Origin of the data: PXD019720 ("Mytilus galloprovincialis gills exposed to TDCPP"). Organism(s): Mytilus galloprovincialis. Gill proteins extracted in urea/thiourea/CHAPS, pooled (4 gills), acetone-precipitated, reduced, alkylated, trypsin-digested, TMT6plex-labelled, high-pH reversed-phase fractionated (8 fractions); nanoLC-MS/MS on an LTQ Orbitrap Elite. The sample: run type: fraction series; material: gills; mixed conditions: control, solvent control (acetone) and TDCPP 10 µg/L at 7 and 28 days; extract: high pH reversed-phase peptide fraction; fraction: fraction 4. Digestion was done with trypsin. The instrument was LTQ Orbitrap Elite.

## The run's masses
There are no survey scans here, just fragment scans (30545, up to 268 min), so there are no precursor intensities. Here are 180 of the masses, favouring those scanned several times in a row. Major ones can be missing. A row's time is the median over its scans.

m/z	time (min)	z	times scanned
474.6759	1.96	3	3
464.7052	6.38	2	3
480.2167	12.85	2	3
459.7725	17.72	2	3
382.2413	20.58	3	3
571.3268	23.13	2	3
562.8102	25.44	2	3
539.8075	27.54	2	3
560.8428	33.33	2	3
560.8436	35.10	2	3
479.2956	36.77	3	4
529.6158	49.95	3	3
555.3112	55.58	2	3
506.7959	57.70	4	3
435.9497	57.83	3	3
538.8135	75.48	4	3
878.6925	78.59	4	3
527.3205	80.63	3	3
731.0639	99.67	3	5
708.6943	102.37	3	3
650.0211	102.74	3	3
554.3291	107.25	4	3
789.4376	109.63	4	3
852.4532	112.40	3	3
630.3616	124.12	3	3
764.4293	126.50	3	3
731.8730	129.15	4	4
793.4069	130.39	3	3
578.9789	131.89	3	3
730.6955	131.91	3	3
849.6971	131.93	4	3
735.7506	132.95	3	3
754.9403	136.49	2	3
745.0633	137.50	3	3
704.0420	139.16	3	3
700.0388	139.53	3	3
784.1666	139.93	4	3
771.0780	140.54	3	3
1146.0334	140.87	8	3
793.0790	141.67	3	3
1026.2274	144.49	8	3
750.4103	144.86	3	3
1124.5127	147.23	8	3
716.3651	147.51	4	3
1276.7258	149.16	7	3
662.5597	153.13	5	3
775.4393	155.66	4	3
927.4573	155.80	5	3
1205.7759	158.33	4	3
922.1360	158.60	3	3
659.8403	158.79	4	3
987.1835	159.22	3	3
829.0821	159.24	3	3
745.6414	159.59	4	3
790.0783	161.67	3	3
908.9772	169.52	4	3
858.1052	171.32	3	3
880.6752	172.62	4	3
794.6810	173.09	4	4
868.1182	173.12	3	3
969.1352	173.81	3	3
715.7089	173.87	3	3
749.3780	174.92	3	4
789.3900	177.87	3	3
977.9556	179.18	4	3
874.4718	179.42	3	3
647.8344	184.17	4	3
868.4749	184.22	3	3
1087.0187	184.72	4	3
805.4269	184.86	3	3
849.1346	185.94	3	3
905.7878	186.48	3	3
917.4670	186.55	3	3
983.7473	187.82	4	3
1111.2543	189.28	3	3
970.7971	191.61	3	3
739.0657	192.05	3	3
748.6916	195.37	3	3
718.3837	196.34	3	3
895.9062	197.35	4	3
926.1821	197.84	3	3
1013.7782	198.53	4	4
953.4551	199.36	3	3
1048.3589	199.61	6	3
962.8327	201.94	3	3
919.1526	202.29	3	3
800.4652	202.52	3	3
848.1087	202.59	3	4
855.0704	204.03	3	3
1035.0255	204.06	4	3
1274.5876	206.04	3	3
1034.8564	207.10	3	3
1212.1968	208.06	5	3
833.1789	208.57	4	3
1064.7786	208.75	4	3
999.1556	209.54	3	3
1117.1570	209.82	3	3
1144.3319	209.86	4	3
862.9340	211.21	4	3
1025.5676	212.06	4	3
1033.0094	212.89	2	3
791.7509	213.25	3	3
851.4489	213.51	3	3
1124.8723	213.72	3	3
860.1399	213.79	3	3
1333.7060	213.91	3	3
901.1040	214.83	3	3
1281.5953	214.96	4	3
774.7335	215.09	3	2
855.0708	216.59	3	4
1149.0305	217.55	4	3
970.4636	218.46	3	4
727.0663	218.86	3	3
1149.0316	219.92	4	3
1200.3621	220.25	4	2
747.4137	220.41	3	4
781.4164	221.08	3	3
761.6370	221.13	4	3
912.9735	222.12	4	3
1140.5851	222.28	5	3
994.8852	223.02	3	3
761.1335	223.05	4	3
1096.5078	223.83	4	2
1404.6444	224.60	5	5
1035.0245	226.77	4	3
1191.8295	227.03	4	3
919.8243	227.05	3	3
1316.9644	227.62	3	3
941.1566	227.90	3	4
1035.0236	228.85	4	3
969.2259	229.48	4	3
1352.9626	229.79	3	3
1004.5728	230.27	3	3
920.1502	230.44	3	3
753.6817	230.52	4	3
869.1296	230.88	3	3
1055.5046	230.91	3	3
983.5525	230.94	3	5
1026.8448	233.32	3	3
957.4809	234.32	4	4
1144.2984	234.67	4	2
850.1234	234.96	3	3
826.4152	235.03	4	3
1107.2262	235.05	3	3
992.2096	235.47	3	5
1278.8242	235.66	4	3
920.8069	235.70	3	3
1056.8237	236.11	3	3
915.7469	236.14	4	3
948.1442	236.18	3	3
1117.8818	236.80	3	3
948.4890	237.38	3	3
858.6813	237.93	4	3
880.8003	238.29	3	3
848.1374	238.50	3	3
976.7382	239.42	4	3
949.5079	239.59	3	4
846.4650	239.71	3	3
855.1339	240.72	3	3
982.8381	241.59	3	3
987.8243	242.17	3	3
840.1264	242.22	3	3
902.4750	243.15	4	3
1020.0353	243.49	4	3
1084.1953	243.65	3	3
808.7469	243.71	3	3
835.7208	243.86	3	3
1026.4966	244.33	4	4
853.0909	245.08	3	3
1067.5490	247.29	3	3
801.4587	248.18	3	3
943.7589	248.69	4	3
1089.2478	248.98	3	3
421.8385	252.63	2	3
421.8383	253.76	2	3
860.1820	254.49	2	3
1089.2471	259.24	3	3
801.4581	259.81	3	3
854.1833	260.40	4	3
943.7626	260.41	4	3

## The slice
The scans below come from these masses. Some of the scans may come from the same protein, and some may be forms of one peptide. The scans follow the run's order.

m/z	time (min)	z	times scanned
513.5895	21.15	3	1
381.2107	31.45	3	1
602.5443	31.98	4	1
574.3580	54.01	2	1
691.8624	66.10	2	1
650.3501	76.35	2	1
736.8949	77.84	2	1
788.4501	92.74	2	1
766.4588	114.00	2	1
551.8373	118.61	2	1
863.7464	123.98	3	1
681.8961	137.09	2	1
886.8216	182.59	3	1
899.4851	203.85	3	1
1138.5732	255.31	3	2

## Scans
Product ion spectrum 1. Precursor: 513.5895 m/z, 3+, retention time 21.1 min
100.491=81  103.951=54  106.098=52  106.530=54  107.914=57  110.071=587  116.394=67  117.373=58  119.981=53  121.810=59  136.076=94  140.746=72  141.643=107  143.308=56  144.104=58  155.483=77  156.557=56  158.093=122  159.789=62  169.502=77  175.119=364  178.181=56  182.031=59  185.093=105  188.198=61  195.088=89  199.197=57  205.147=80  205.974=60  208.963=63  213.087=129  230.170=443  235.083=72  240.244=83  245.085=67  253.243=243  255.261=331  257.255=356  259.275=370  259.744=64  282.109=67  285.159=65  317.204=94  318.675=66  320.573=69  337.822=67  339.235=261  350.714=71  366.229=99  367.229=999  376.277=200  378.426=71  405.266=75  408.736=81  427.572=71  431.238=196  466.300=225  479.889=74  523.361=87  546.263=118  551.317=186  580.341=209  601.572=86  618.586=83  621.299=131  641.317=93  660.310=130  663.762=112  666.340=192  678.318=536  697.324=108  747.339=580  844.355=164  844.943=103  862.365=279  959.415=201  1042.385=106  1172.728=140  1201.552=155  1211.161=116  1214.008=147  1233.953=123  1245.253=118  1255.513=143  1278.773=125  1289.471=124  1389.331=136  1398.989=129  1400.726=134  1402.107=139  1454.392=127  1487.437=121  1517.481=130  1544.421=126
Match: (+229.16)-HVNPDSNDNAAR
Probability correct: 0.99
From: Enabled (MGAL_10B029525, A0A8B6FUH7)
Peak labels: 110.071 immonium H | 158.093 y1-NH3 | 175.119 y1 | 230.170 tag ion | 339.235 a1 | 367.229 b1 | 431.238 y4 | 466.300 b2 | 546.263 y5 | 580.341 b3 | 660.310 y6 | 747.339 y7 | 844.355 y8-H2O | 862.365 y8 | 959.415 y9

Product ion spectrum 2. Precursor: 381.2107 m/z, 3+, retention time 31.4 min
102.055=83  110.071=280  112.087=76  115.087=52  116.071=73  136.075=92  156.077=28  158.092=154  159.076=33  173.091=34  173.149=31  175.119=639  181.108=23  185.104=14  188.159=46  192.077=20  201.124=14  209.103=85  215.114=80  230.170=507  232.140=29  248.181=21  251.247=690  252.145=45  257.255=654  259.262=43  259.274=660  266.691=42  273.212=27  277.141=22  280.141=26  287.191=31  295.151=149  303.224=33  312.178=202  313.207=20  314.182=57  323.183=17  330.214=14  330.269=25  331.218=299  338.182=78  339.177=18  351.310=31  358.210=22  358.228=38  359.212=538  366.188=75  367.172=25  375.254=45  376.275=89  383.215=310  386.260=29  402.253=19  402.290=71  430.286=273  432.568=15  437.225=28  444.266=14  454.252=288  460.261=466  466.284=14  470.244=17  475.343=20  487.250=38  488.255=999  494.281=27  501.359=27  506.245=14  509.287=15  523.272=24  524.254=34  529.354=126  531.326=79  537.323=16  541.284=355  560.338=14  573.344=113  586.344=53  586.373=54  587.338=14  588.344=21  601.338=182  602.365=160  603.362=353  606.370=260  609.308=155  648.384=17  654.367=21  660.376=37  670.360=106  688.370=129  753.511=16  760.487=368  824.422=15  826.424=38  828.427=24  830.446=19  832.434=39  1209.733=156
Match: (+229.16)-EELSAAHR
Probability correct: 0.99
From: Enabled (MGAL_10B029525, A0A8B6FUH7)
Peak labels: 102.055 immonium E | 110.071 immonium H | 112.087 immonium R-NH3 | 158.092 y1-NH3 | 159.076 SA internal | 175.119 y1 | 181.108 AH-CO internal | 201.124 LS internal | 209.103 AH internal | 230.170 tag ion | 280.141 AAH internal | 295.151 y2-NH3 | 312.178 y2 | 331.218 a1 | 359.212 b1 | 366.188 y3-NH3 | 367.172 SAAH internal | 383.215 y3 | 437.225 y4-NH3 | 454.252 y4 | 460.261 a2 | 470.244 b2-H2O | 488.255 b2 | 523.272 y5-H2O | 524.254 y5-NH3 | 541.284 y5 | 573.344 a3 | 601.338 b3 | 654.367 y6 | 660.376 a4 | 670.360 b4-H2O | 688.370 b4 | 830.446 b6

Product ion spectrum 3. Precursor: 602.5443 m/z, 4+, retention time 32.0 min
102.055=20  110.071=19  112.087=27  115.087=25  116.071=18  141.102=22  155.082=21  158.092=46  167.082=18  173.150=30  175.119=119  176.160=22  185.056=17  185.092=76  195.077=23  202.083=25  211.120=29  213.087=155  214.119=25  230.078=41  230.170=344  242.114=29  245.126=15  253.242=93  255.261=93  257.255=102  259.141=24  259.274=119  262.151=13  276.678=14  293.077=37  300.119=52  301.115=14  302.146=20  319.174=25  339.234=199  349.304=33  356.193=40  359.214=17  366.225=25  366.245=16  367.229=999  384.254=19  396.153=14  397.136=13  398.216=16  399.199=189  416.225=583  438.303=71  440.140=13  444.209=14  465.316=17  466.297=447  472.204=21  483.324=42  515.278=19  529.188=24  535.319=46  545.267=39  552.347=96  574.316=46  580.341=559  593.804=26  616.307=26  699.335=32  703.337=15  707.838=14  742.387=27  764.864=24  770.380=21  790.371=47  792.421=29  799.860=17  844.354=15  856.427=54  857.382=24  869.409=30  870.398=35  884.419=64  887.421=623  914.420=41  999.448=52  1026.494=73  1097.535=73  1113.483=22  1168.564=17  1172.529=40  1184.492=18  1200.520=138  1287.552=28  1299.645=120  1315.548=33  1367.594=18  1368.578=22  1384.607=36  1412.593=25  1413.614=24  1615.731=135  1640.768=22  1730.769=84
Relative to scan 1, this peptide measures about 868.40 Da heavier. The peaks in common include that scan's b1, b2, b3 and y1. Moved by the same mass: scan 1's y4 to 1299.645 (y13 here), y7 to 1615.731 (y16 here), y8 to 1730.769 (y17 here).
Match: (+229.16)-HVNPDSNDNAARPSSAEPGSR
Probability correct: 0.99
From: Enabled (MGAL_10B029525, A0A8B6FUH7)
Peak labels: 102.055 immonium E | 110.071 immonium H | 112.087 immonium R-NH3 | 155.082 PG internal | 158.092 y1-NH3 | 167.082 PS-H2O internal | 175.119 y1 | 185.092 PS internal | 202.083 SN internal | 213.087 PD internal | 214.119 VN internal | 230.078 ND internal | 230.170 tag ion | 242.114 PGS internal | 245.126 y2-NH3 | 262.151 y2 | 300.119 PDS internal | 301.115 DNA internal | 302.146 y3-NH3 | 319.174 y3 | 339.234 a1 | 367.229 b1 | 398.216 y4-H2O | 399.199 y4-NH3 | 416.225 y4 | 438.303 a2 | 466.297 b2 | 472.204 PSSAE internal | 529.188 PDSND internal | 545.267 y5 | 552.347 a3 | 580.341 b3 | 616.307 y6 | 703.337 y7 | 707.838 y14++ | 764.864 y15++ | 790.371 y8 | 792.421 b5 | 799.860 y16-NH3++ | 857.382 y17-NH3++ | 869.409 y9-H2O | 870.398 y9-NH3 | 887.421 y9 | 914.420 y18++ | 1026.494 y10-NH3 | 1097.535 y11-NH3 | 1168.564 y12-NH3 | 1299.645 y13 | 1615.731 y16 | 1730.769 y17

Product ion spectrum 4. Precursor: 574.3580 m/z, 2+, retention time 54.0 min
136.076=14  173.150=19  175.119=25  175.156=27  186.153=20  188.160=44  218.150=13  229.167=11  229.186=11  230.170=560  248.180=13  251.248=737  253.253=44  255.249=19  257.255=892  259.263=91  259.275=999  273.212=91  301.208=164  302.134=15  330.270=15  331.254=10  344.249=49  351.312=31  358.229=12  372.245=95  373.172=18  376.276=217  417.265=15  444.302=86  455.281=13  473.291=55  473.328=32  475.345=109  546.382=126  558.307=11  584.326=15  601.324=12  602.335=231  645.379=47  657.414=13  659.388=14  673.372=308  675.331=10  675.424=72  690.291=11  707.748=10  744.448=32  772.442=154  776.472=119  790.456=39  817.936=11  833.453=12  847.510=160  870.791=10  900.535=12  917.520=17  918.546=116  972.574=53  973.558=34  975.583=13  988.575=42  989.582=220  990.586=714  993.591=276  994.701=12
Match: (+229.16)-AATEAVK(+229.16)
Probability correct: 0.95
From: T-complex protein 1 subunit eta (MGAL_10B032682, A0A8B6BET1)
Peak labels: 230.170 tag ion | 273.212 a1 | 301.208 b1 | 302.134 ATE internal | 344.249 a2 | 372.245 b2 | 373.172 ATEA internal | 376.276 y1 | 455.281 b3-H2O | 473.291 b3 | 475.345 y2 | 546.382 y3 | 584.326 b4-H2O | 602.335 b4 | 645.379 a5 | 657.414 y4-H2O | 673.372 b5 | 675.424 y4 | 744.448 a6 | 772.442 b6 | 776.472 y5 | 847.510 y6

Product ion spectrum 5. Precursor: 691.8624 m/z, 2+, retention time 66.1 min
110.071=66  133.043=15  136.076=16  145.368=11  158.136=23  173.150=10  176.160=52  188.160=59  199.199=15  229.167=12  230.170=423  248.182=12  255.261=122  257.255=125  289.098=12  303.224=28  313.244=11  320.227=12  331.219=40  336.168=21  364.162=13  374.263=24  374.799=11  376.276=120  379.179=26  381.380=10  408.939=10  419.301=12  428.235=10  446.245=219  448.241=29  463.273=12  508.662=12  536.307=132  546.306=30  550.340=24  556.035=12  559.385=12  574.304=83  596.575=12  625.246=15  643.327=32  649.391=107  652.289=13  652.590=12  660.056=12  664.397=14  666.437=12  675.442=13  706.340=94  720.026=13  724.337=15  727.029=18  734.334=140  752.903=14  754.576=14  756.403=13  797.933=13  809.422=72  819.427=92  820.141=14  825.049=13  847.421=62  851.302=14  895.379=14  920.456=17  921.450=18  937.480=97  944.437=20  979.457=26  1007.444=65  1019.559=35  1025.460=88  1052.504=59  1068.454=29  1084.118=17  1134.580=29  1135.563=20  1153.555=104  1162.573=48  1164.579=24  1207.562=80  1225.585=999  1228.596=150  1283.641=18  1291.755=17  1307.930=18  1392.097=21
Match: (+229.16)-TDQC(+57.02)LC(+57.02)K(+229.16)
Probability correct: 0.99
From: EGF-like domain-containing protein (MGAL_10B068111, A0A8B6EBH5)
Peak labels: 133.043 immonium C(cam) | 230.170 tag ion | 303.224 a1 | 331.219 b1 | 376.276 y1 | 428.235 b2-H2O | 446.245 b2 | 536.307 y2 | 546.306 a3 | 574.304 b3 | 649.391 y3 | 706.340 a4 | 734.334 b4 | 809.422 y4 | 819.427 a5 | 847.421 b5 | 920.456 y5-NH3 | 937.480 y5 | 979.457 a6 | 1007.444 b6 | 1052.504 y6

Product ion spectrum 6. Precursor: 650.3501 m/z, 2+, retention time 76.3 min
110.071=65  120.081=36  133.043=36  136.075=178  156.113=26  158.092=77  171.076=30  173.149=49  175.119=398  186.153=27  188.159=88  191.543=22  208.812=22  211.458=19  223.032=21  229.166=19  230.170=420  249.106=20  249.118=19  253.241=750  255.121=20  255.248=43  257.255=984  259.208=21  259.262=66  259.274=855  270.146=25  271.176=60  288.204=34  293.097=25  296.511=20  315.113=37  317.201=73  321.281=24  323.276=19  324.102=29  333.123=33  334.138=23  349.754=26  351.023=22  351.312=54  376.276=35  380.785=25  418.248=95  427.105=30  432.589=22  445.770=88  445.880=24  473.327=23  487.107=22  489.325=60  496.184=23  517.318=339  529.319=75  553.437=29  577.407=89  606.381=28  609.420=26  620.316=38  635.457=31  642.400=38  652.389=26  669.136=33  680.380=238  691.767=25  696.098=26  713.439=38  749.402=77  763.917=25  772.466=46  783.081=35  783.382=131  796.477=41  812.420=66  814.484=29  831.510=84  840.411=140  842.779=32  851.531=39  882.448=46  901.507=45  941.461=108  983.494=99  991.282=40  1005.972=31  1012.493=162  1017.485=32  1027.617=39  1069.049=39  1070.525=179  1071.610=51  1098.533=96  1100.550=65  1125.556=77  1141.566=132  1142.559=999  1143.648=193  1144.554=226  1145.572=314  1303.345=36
Match: (+229.16)-STVYC(+57.02)TAIR
Probability correct: 0.99
From: Aminopeptidase (MGAL_10B092216A, A0A8B6HNS1)
Peak labels: 133.043 immonium C(cam) | 136.075 immonium Y | 158.092 y1-NH3 | 175.119 y1 | 230.170 tag ion | 271.176 y2-NH3 | 288.204 y2 | 315.113 C(+57.02)TA-H2O internal | 317.201 b1 | 333.123 C(+57.02)TA internal | 418.248 b2 | 489.325 a3 | 496.184 YC(+57.02)TA internal | 517.318 b3 | 620.316 y5 | 652.389 a4 | 680.380 b4 | 783.382 y6 | 812.420 a5 | 840.411 b5 | 882.448 y7 | 941.461 b6 | 983.494 y8 | 1012.493 b7

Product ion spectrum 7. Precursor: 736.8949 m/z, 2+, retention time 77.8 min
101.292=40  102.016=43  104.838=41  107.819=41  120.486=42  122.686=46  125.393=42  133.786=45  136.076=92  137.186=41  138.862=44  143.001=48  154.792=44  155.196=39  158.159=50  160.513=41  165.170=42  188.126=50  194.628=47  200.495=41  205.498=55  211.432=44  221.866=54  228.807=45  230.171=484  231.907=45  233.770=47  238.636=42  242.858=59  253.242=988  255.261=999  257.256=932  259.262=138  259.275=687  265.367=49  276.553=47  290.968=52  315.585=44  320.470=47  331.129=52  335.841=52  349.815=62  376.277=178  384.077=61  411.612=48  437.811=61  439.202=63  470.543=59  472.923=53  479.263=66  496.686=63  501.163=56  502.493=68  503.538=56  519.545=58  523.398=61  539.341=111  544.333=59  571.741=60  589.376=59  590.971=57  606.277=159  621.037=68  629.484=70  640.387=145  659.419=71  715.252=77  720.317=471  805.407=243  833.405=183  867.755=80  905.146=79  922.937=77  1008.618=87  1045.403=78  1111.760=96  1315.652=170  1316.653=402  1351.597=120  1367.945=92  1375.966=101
Match: (+229.16)-SC(+57.02)ENITYK(+229.16)
Probability correct: 0.90
From: Dihydrolipoamide acetyltransferase component of pyruvate dehydrogenase complex (MGAL_10B015372, A0A8B6H9P5)
Peak labels: 136.076 immonium Y | 230.171 tag ion | 376.277 y1 | 539.341 y2 | 606.277 b3 | 640.387 y3 | 720.317 b4 | 805.407 a5 | 833.405 b5

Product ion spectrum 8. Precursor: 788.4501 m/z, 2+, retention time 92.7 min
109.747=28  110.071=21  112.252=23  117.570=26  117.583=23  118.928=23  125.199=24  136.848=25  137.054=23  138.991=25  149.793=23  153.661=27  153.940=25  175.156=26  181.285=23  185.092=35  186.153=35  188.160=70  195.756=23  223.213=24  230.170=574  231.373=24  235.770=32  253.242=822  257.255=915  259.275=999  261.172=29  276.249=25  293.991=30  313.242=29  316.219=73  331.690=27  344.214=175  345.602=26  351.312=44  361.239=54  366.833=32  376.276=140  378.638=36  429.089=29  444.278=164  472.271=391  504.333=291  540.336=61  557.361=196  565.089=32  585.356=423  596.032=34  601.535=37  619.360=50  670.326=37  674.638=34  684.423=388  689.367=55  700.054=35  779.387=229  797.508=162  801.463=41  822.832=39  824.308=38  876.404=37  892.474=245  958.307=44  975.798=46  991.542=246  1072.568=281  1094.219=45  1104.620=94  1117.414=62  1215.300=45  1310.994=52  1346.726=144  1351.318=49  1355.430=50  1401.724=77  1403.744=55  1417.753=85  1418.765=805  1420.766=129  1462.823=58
Match: (+229.16)-NQIVIC(+57.02)DQK(+229.16)
Probability correct: 0.99
From: FK506-binding protein 4/5 (MGAL_10B038088, A0A8B6G5C9)
Peak labels: 230.170 tag ion | 316.219 a1 | 344.214 b1 | 376.276 y1 | 444.278 a2 | 472.271 b2 | 504.333 y2 | 557.361 a3 | 585.356 b3 | 619.360 y3 | 684.423 b4 | 779.387 y4 | 797.508 b5 | 892.474 y5 | 991.542 y6 | 1072.568 b7 | 1104.620 y7

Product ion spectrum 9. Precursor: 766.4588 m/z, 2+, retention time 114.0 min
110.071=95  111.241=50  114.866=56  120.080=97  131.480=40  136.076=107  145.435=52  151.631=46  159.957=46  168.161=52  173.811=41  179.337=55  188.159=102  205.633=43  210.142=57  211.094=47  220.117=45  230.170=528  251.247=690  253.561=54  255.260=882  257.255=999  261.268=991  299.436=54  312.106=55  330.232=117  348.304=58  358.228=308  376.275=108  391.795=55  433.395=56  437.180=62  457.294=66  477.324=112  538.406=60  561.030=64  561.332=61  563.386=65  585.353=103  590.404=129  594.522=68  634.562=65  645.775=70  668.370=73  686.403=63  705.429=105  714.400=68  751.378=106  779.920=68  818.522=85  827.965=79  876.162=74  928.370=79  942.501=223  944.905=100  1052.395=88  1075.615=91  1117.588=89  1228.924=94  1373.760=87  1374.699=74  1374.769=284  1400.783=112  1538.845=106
Match: (+229.16)-QVQELDLTK(+229.16)
Probability correct: 0.99
From: Tubulin-specific chaperone cofactor E-like protein (MGAL_10B066642, A0A8B6GJ99)
Peak labels: 230.170 tag ion | 330.232 a1 | 358.228 b1 | 376.275 y1 | 457.294 b2 | 477.324 y2 | 585.353 b3 | 590.404 y3 | 686.403 a4 | 705.429 y4 | 714.400 b4 | 818.522 y5 | 942.501 b6 | 1075.615 y7

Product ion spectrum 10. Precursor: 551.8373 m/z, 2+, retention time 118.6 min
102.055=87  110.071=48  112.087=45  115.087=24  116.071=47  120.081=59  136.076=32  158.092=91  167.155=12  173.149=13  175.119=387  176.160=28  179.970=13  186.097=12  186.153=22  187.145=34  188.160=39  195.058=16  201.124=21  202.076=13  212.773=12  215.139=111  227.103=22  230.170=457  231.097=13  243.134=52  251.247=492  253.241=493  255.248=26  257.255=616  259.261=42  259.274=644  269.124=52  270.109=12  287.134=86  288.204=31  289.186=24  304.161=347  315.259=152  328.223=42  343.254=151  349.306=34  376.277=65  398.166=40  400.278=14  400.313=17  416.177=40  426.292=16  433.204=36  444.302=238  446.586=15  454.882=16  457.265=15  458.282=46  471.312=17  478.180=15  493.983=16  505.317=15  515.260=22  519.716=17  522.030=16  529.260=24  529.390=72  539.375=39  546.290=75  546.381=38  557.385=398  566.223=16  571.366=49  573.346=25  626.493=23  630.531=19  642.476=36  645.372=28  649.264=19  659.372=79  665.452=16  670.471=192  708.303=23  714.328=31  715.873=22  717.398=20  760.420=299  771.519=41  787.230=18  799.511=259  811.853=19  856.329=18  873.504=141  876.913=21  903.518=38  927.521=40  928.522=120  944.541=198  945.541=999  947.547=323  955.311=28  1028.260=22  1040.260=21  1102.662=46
Match: (+229.16)-ITLLEER
Probability correct: 0.99
From: protein-tyrosine-phosphatase (MGAL_10B000197, A0A8B6BWG4)
Peak labels: 102.055 immonium E | 112.087 immonium R-NH3 | 158.092 y1-NH3 | 175.119 y1 | 230.170 tag ion | 287.134 y2-NH3 | 304.161 y2 | 315.259 a1 | 328.223 TLL internal | 343.254 b1 | 416.177 y3-NH3 | 426.292 b2-H2O | 433.204 y3 | 444.302 b2 | 457.265 TLLE internal | 529.260 y4-NH3 | 529.390 a3 | 539.375 b3-H2O | 546.290 y4 | 557.385 b3 | 642.476 a4 | 659.372 y5 | 670.471 b4 | 760.420 y6 | 771.519 a5 | 799.511 b5 | 1102.662 precursor

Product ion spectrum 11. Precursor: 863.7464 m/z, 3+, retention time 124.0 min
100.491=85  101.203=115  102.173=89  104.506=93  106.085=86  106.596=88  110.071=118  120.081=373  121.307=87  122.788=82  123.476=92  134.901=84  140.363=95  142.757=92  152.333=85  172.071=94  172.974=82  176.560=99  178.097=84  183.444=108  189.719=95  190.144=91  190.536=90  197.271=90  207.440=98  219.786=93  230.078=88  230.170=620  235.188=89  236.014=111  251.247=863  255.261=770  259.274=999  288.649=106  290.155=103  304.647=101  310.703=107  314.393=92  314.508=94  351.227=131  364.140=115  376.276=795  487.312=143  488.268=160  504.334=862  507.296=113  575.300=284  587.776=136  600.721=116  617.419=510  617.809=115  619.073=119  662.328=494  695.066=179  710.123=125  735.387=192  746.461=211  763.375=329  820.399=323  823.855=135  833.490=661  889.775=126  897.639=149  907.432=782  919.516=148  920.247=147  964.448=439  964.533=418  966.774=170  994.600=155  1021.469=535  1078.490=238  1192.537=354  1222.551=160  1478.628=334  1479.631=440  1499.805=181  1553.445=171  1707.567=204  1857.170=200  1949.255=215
Match: (+229.16)-GSNSSTGSGGGGGGGGDFMSELQK(+229.16)
Probability correct: 0.99
From: Enabled (MGAL_10B029525, A0A8B6FUH7)
Peak labels: 120.081 immonium F | 172.071 GGG internal | 230.078 GGD internal | 230.170 tag ion | 376.276 y1 | 487.312 y2-NH3 | 488.268 b3 | 504.334 y2 | 575.300 b4 | 617.419 y3 | 662.328 b5 | 735.387 a6 | 746.461 y4 | 763.375 b6 | 820.399 b7 | 833.490 y5 | 907.432 b8 | 964.448 b9 | 964.533 y6 | 1021.469 b10 | 1078.490 b11 | 1192.537 b13 | 1478.628 b17 | 1479.631 b17 isotope

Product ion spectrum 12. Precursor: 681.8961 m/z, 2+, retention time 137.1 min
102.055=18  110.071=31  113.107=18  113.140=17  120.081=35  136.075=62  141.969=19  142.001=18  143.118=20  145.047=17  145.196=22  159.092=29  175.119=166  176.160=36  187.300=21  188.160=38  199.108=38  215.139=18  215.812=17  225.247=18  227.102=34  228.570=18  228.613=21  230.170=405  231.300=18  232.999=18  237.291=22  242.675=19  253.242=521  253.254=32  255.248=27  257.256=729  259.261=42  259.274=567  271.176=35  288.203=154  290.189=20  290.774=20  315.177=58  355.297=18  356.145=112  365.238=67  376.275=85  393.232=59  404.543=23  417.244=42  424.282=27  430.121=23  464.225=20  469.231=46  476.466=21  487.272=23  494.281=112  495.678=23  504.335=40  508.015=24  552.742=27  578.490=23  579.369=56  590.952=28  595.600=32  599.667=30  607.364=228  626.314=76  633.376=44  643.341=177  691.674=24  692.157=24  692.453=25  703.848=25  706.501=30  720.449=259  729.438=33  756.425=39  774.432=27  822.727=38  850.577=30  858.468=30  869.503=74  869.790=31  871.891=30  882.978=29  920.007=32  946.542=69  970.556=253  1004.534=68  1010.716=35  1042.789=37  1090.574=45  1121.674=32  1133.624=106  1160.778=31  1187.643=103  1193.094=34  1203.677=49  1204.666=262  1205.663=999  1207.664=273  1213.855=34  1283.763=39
Match: (+229.16)-YTLIPEEIR
Probability correct: 0.99
From: Aminopeptidase (MGAL_10B092216A, A0A8B6HNS1)
Peak labels: 102.055 immonium E | 136.075 immonium Y | 175.119 y1 | 230.170 tag ion | 271.176 y2-NH3 | 288.203 y2 | 356.145 PEE internal | 365.238 a1 | 393.232 b1 | 417.244 y3 | 469.231 IPEE internal | 494.281 b2 | 579.369 a3 | 607.364 b3 | 626.314 y5-NH3 | 643.341 y5 | 692.453 a4 | 720.449 b4 | 756.425 y6 | 869.503 y7 | 946.542 b6 | 970.556 y8

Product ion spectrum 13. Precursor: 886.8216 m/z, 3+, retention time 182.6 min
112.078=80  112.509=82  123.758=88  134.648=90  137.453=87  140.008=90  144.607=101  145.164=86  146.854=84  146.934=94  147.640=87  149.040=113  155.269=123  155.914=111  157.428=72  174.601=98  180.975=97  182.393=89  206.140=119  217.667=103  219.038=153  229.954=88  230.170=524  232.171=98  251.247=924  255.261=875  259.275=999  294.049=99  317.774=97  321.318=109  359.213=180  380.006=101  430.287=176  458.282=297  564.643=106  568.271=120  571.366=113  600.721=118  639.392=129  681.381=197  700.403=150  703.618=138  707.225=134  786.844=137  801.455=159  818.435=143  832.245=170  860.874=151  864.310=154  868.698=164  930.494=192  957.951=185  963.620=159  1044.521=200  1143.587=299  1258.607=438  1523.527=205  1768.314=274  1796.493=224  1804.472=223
Match: (+229.16)-EVIETEIK(+229.16)DVTFDMSSK(+229.16)
Probability correct: 0.99
From: Programmed cell death 6-interacting protein (MGAL_10B068196, A0A8B6D9E3)
Peak labels: 230.170 tag ion | 359.213 b1 | 430.287 a2 | 458.282 b2 | 571.366 b3 | 681.381 y4 | 700.403 b4 | 801.455 b5 | 930.494 b6 | 1044.521 y7 | 1143.587 y8 | 1258.607 y9

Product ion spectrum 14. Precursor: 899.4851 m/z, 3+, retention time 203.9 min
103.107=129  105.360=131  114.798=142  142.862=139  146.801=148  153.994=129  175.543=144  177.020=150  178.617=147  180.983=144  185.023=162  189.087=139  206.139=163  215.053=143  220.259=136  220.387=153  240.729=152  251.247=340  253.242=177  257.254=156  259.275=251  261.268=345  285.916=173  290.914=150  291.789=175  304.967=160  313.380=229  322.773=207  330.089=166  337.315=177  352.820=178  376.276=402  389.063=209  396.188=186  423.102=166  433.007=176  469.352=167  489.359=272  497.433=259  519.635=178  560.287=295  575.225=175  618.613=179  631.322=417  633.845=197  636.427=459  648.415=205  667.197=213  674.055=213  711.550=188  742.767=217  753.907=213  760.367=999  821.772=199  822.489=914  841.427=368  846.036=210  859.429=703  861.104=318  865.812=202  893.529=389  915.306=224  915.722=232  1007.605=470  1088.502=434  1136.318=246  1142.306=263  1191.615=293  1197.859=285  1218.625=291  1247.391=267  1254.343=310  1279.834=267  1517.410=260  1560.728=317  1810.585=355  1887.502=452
Match: (+229.16)-SQDAEVGDGTTSVTLLAGEFLK(+229.16)
Probability correct: 0.90
From: T-complex protein 1 subunit eta (MGAL_10B032682, A0A8B6BET1)
Peak labels: 376.276 y1 | 489.359 y2 | 560.287 b3 | 631.322 b4 | 636.427 y3 | 760.367 b5 | 822.489 y5 | 841.427 b6-H2O | 859.429 b6 | 893.529 y6 | 1088.502 b9 | 1560.728 b14-NH3

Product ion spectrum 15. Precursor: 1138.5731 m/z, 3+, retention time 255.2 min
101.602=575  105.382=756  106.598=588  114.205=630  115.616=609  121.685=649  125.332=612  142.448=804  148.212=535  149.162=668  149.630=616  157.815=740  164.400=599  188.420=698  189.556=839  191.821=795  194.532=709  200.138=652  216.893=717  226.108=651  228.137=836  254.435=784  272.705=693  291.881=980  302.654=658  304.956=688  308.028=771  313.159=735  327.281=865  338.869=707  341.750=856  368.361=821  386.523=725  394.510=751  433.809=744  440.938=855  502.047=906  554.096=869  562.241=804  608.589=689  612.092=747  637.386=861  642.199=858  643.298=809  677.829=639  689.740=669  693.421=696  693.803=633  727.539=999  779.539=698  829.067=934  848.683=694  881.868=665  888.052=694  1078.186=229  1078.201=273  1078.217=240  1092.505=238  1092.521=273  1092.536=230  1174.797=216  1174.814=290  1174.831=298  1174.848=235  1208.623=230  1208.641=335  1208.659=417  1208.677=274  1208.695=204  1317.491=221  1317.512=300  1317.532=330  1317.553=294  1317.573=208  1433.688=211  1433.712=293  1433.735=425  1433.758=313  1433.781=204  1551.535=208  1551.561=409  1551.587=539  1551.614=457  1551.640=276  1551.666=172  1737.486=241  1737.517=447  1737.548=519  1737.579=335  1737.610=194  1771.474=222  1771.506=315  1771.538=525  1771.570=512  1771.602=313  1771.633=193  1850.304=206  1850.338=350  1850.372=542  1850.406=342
Match: no confident match

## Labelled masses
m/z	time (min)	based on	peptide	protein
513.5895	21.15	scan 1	(+229.16)-HVNPDSNDNAAR	Enabled (A0A8B6FUH7)
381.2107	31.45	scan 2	(+229.16)-EELSAAHR	Enabled (A0A8B6FUH7)
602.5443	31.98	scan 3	(+229.16)-HVNPDSNDNAARPSSAEPGSR	Enabled (A0A8B6FUH7)
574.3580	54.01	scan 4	(+229.16)-AATEAVK(+229.16)	T-complex protein 1 subunit eta (A0A8B6BET1)
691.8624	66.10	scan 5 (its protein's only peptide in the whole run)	(+229.16)-TDQC(+57.02)LC(+57.02)K(+229.16)	EGF-like domain-containing protein (A0A8B6EBH5) (rests on one peptide)
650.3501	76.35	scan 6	(+229.16)-STVYC(+57.02)TAIR	Aminopeptidase (A0A8B6HNS1)
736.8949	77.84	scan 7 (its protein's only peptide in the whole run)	(+229.16)-SC(+57.02)ENITYK(+229.16)	Dihydrolipoamide acetyltransferase component of pyruvate dehydrogenase complex (A0A8B6H9P5) (rests on one peptide)
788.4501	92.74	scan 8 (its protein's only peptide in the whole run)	(+229.16)-NQIVIC(+57.02)DQK(+229.16)	FK506-binding protein 4/5 (A0A8B6G5C9) (rests on one peptide)
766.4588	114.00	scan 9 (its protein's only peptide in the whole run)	(+229.16)-QVQELDLTK(+229.16)	Tubulin-specific chaperone cofactor E-like protein (A0A8B6GJ99) (rests on one peptide)
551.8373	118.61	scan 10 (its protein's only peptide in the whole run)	(+229.16)-ITLLEER	protein-tyrosine-phosphatase (A0A8B6BWG4) (rests on one peptide)
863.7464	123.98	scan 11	(+229.16)-GSNSSTGSGGGGGGGGDFMSELQK(+229.16)	Enabled (A0A8B6FUH7)
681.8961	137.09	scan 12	(+229.16)-YTLIPEEIR	Aminopeptidase (A0A8B6HNS1)
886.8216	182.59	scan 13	(+229.16)-EVIETEIK(+229.16)DVTFDMSSK(+229.16)	Programmed cell death 6-interacting protein (A0A8B6D9E3)
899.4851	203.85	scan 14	(+229.16)-SQDAEVGDGTTSVTLLAGEFLK(+229.16)	T-complex protein 1 subunit eta (A0A8B6BET1)
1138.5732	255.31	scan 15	unknown	-

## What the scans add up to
- Scans 1, 2, 3 and 11: 4 peptides of Enabled (MGAL_10B029525, A0A8B6FUH7). These scans cover residues 287-331 and 449-456 of its 456 residues.
- Scans 4 and 14: 2 peptides of T-complex protein 1 subunit eta (MGAL_10B032682, A0A8B6BET1). These scans cover residues 91-112 and 134-140 of its 549 residues.
- Scans 6 and 12: 2 peptides of Aminopeptidase (MGAL_10B092216A, A0A8B6HNS1). These scans cover residues 777-785 and 830-838 of its 947 residues.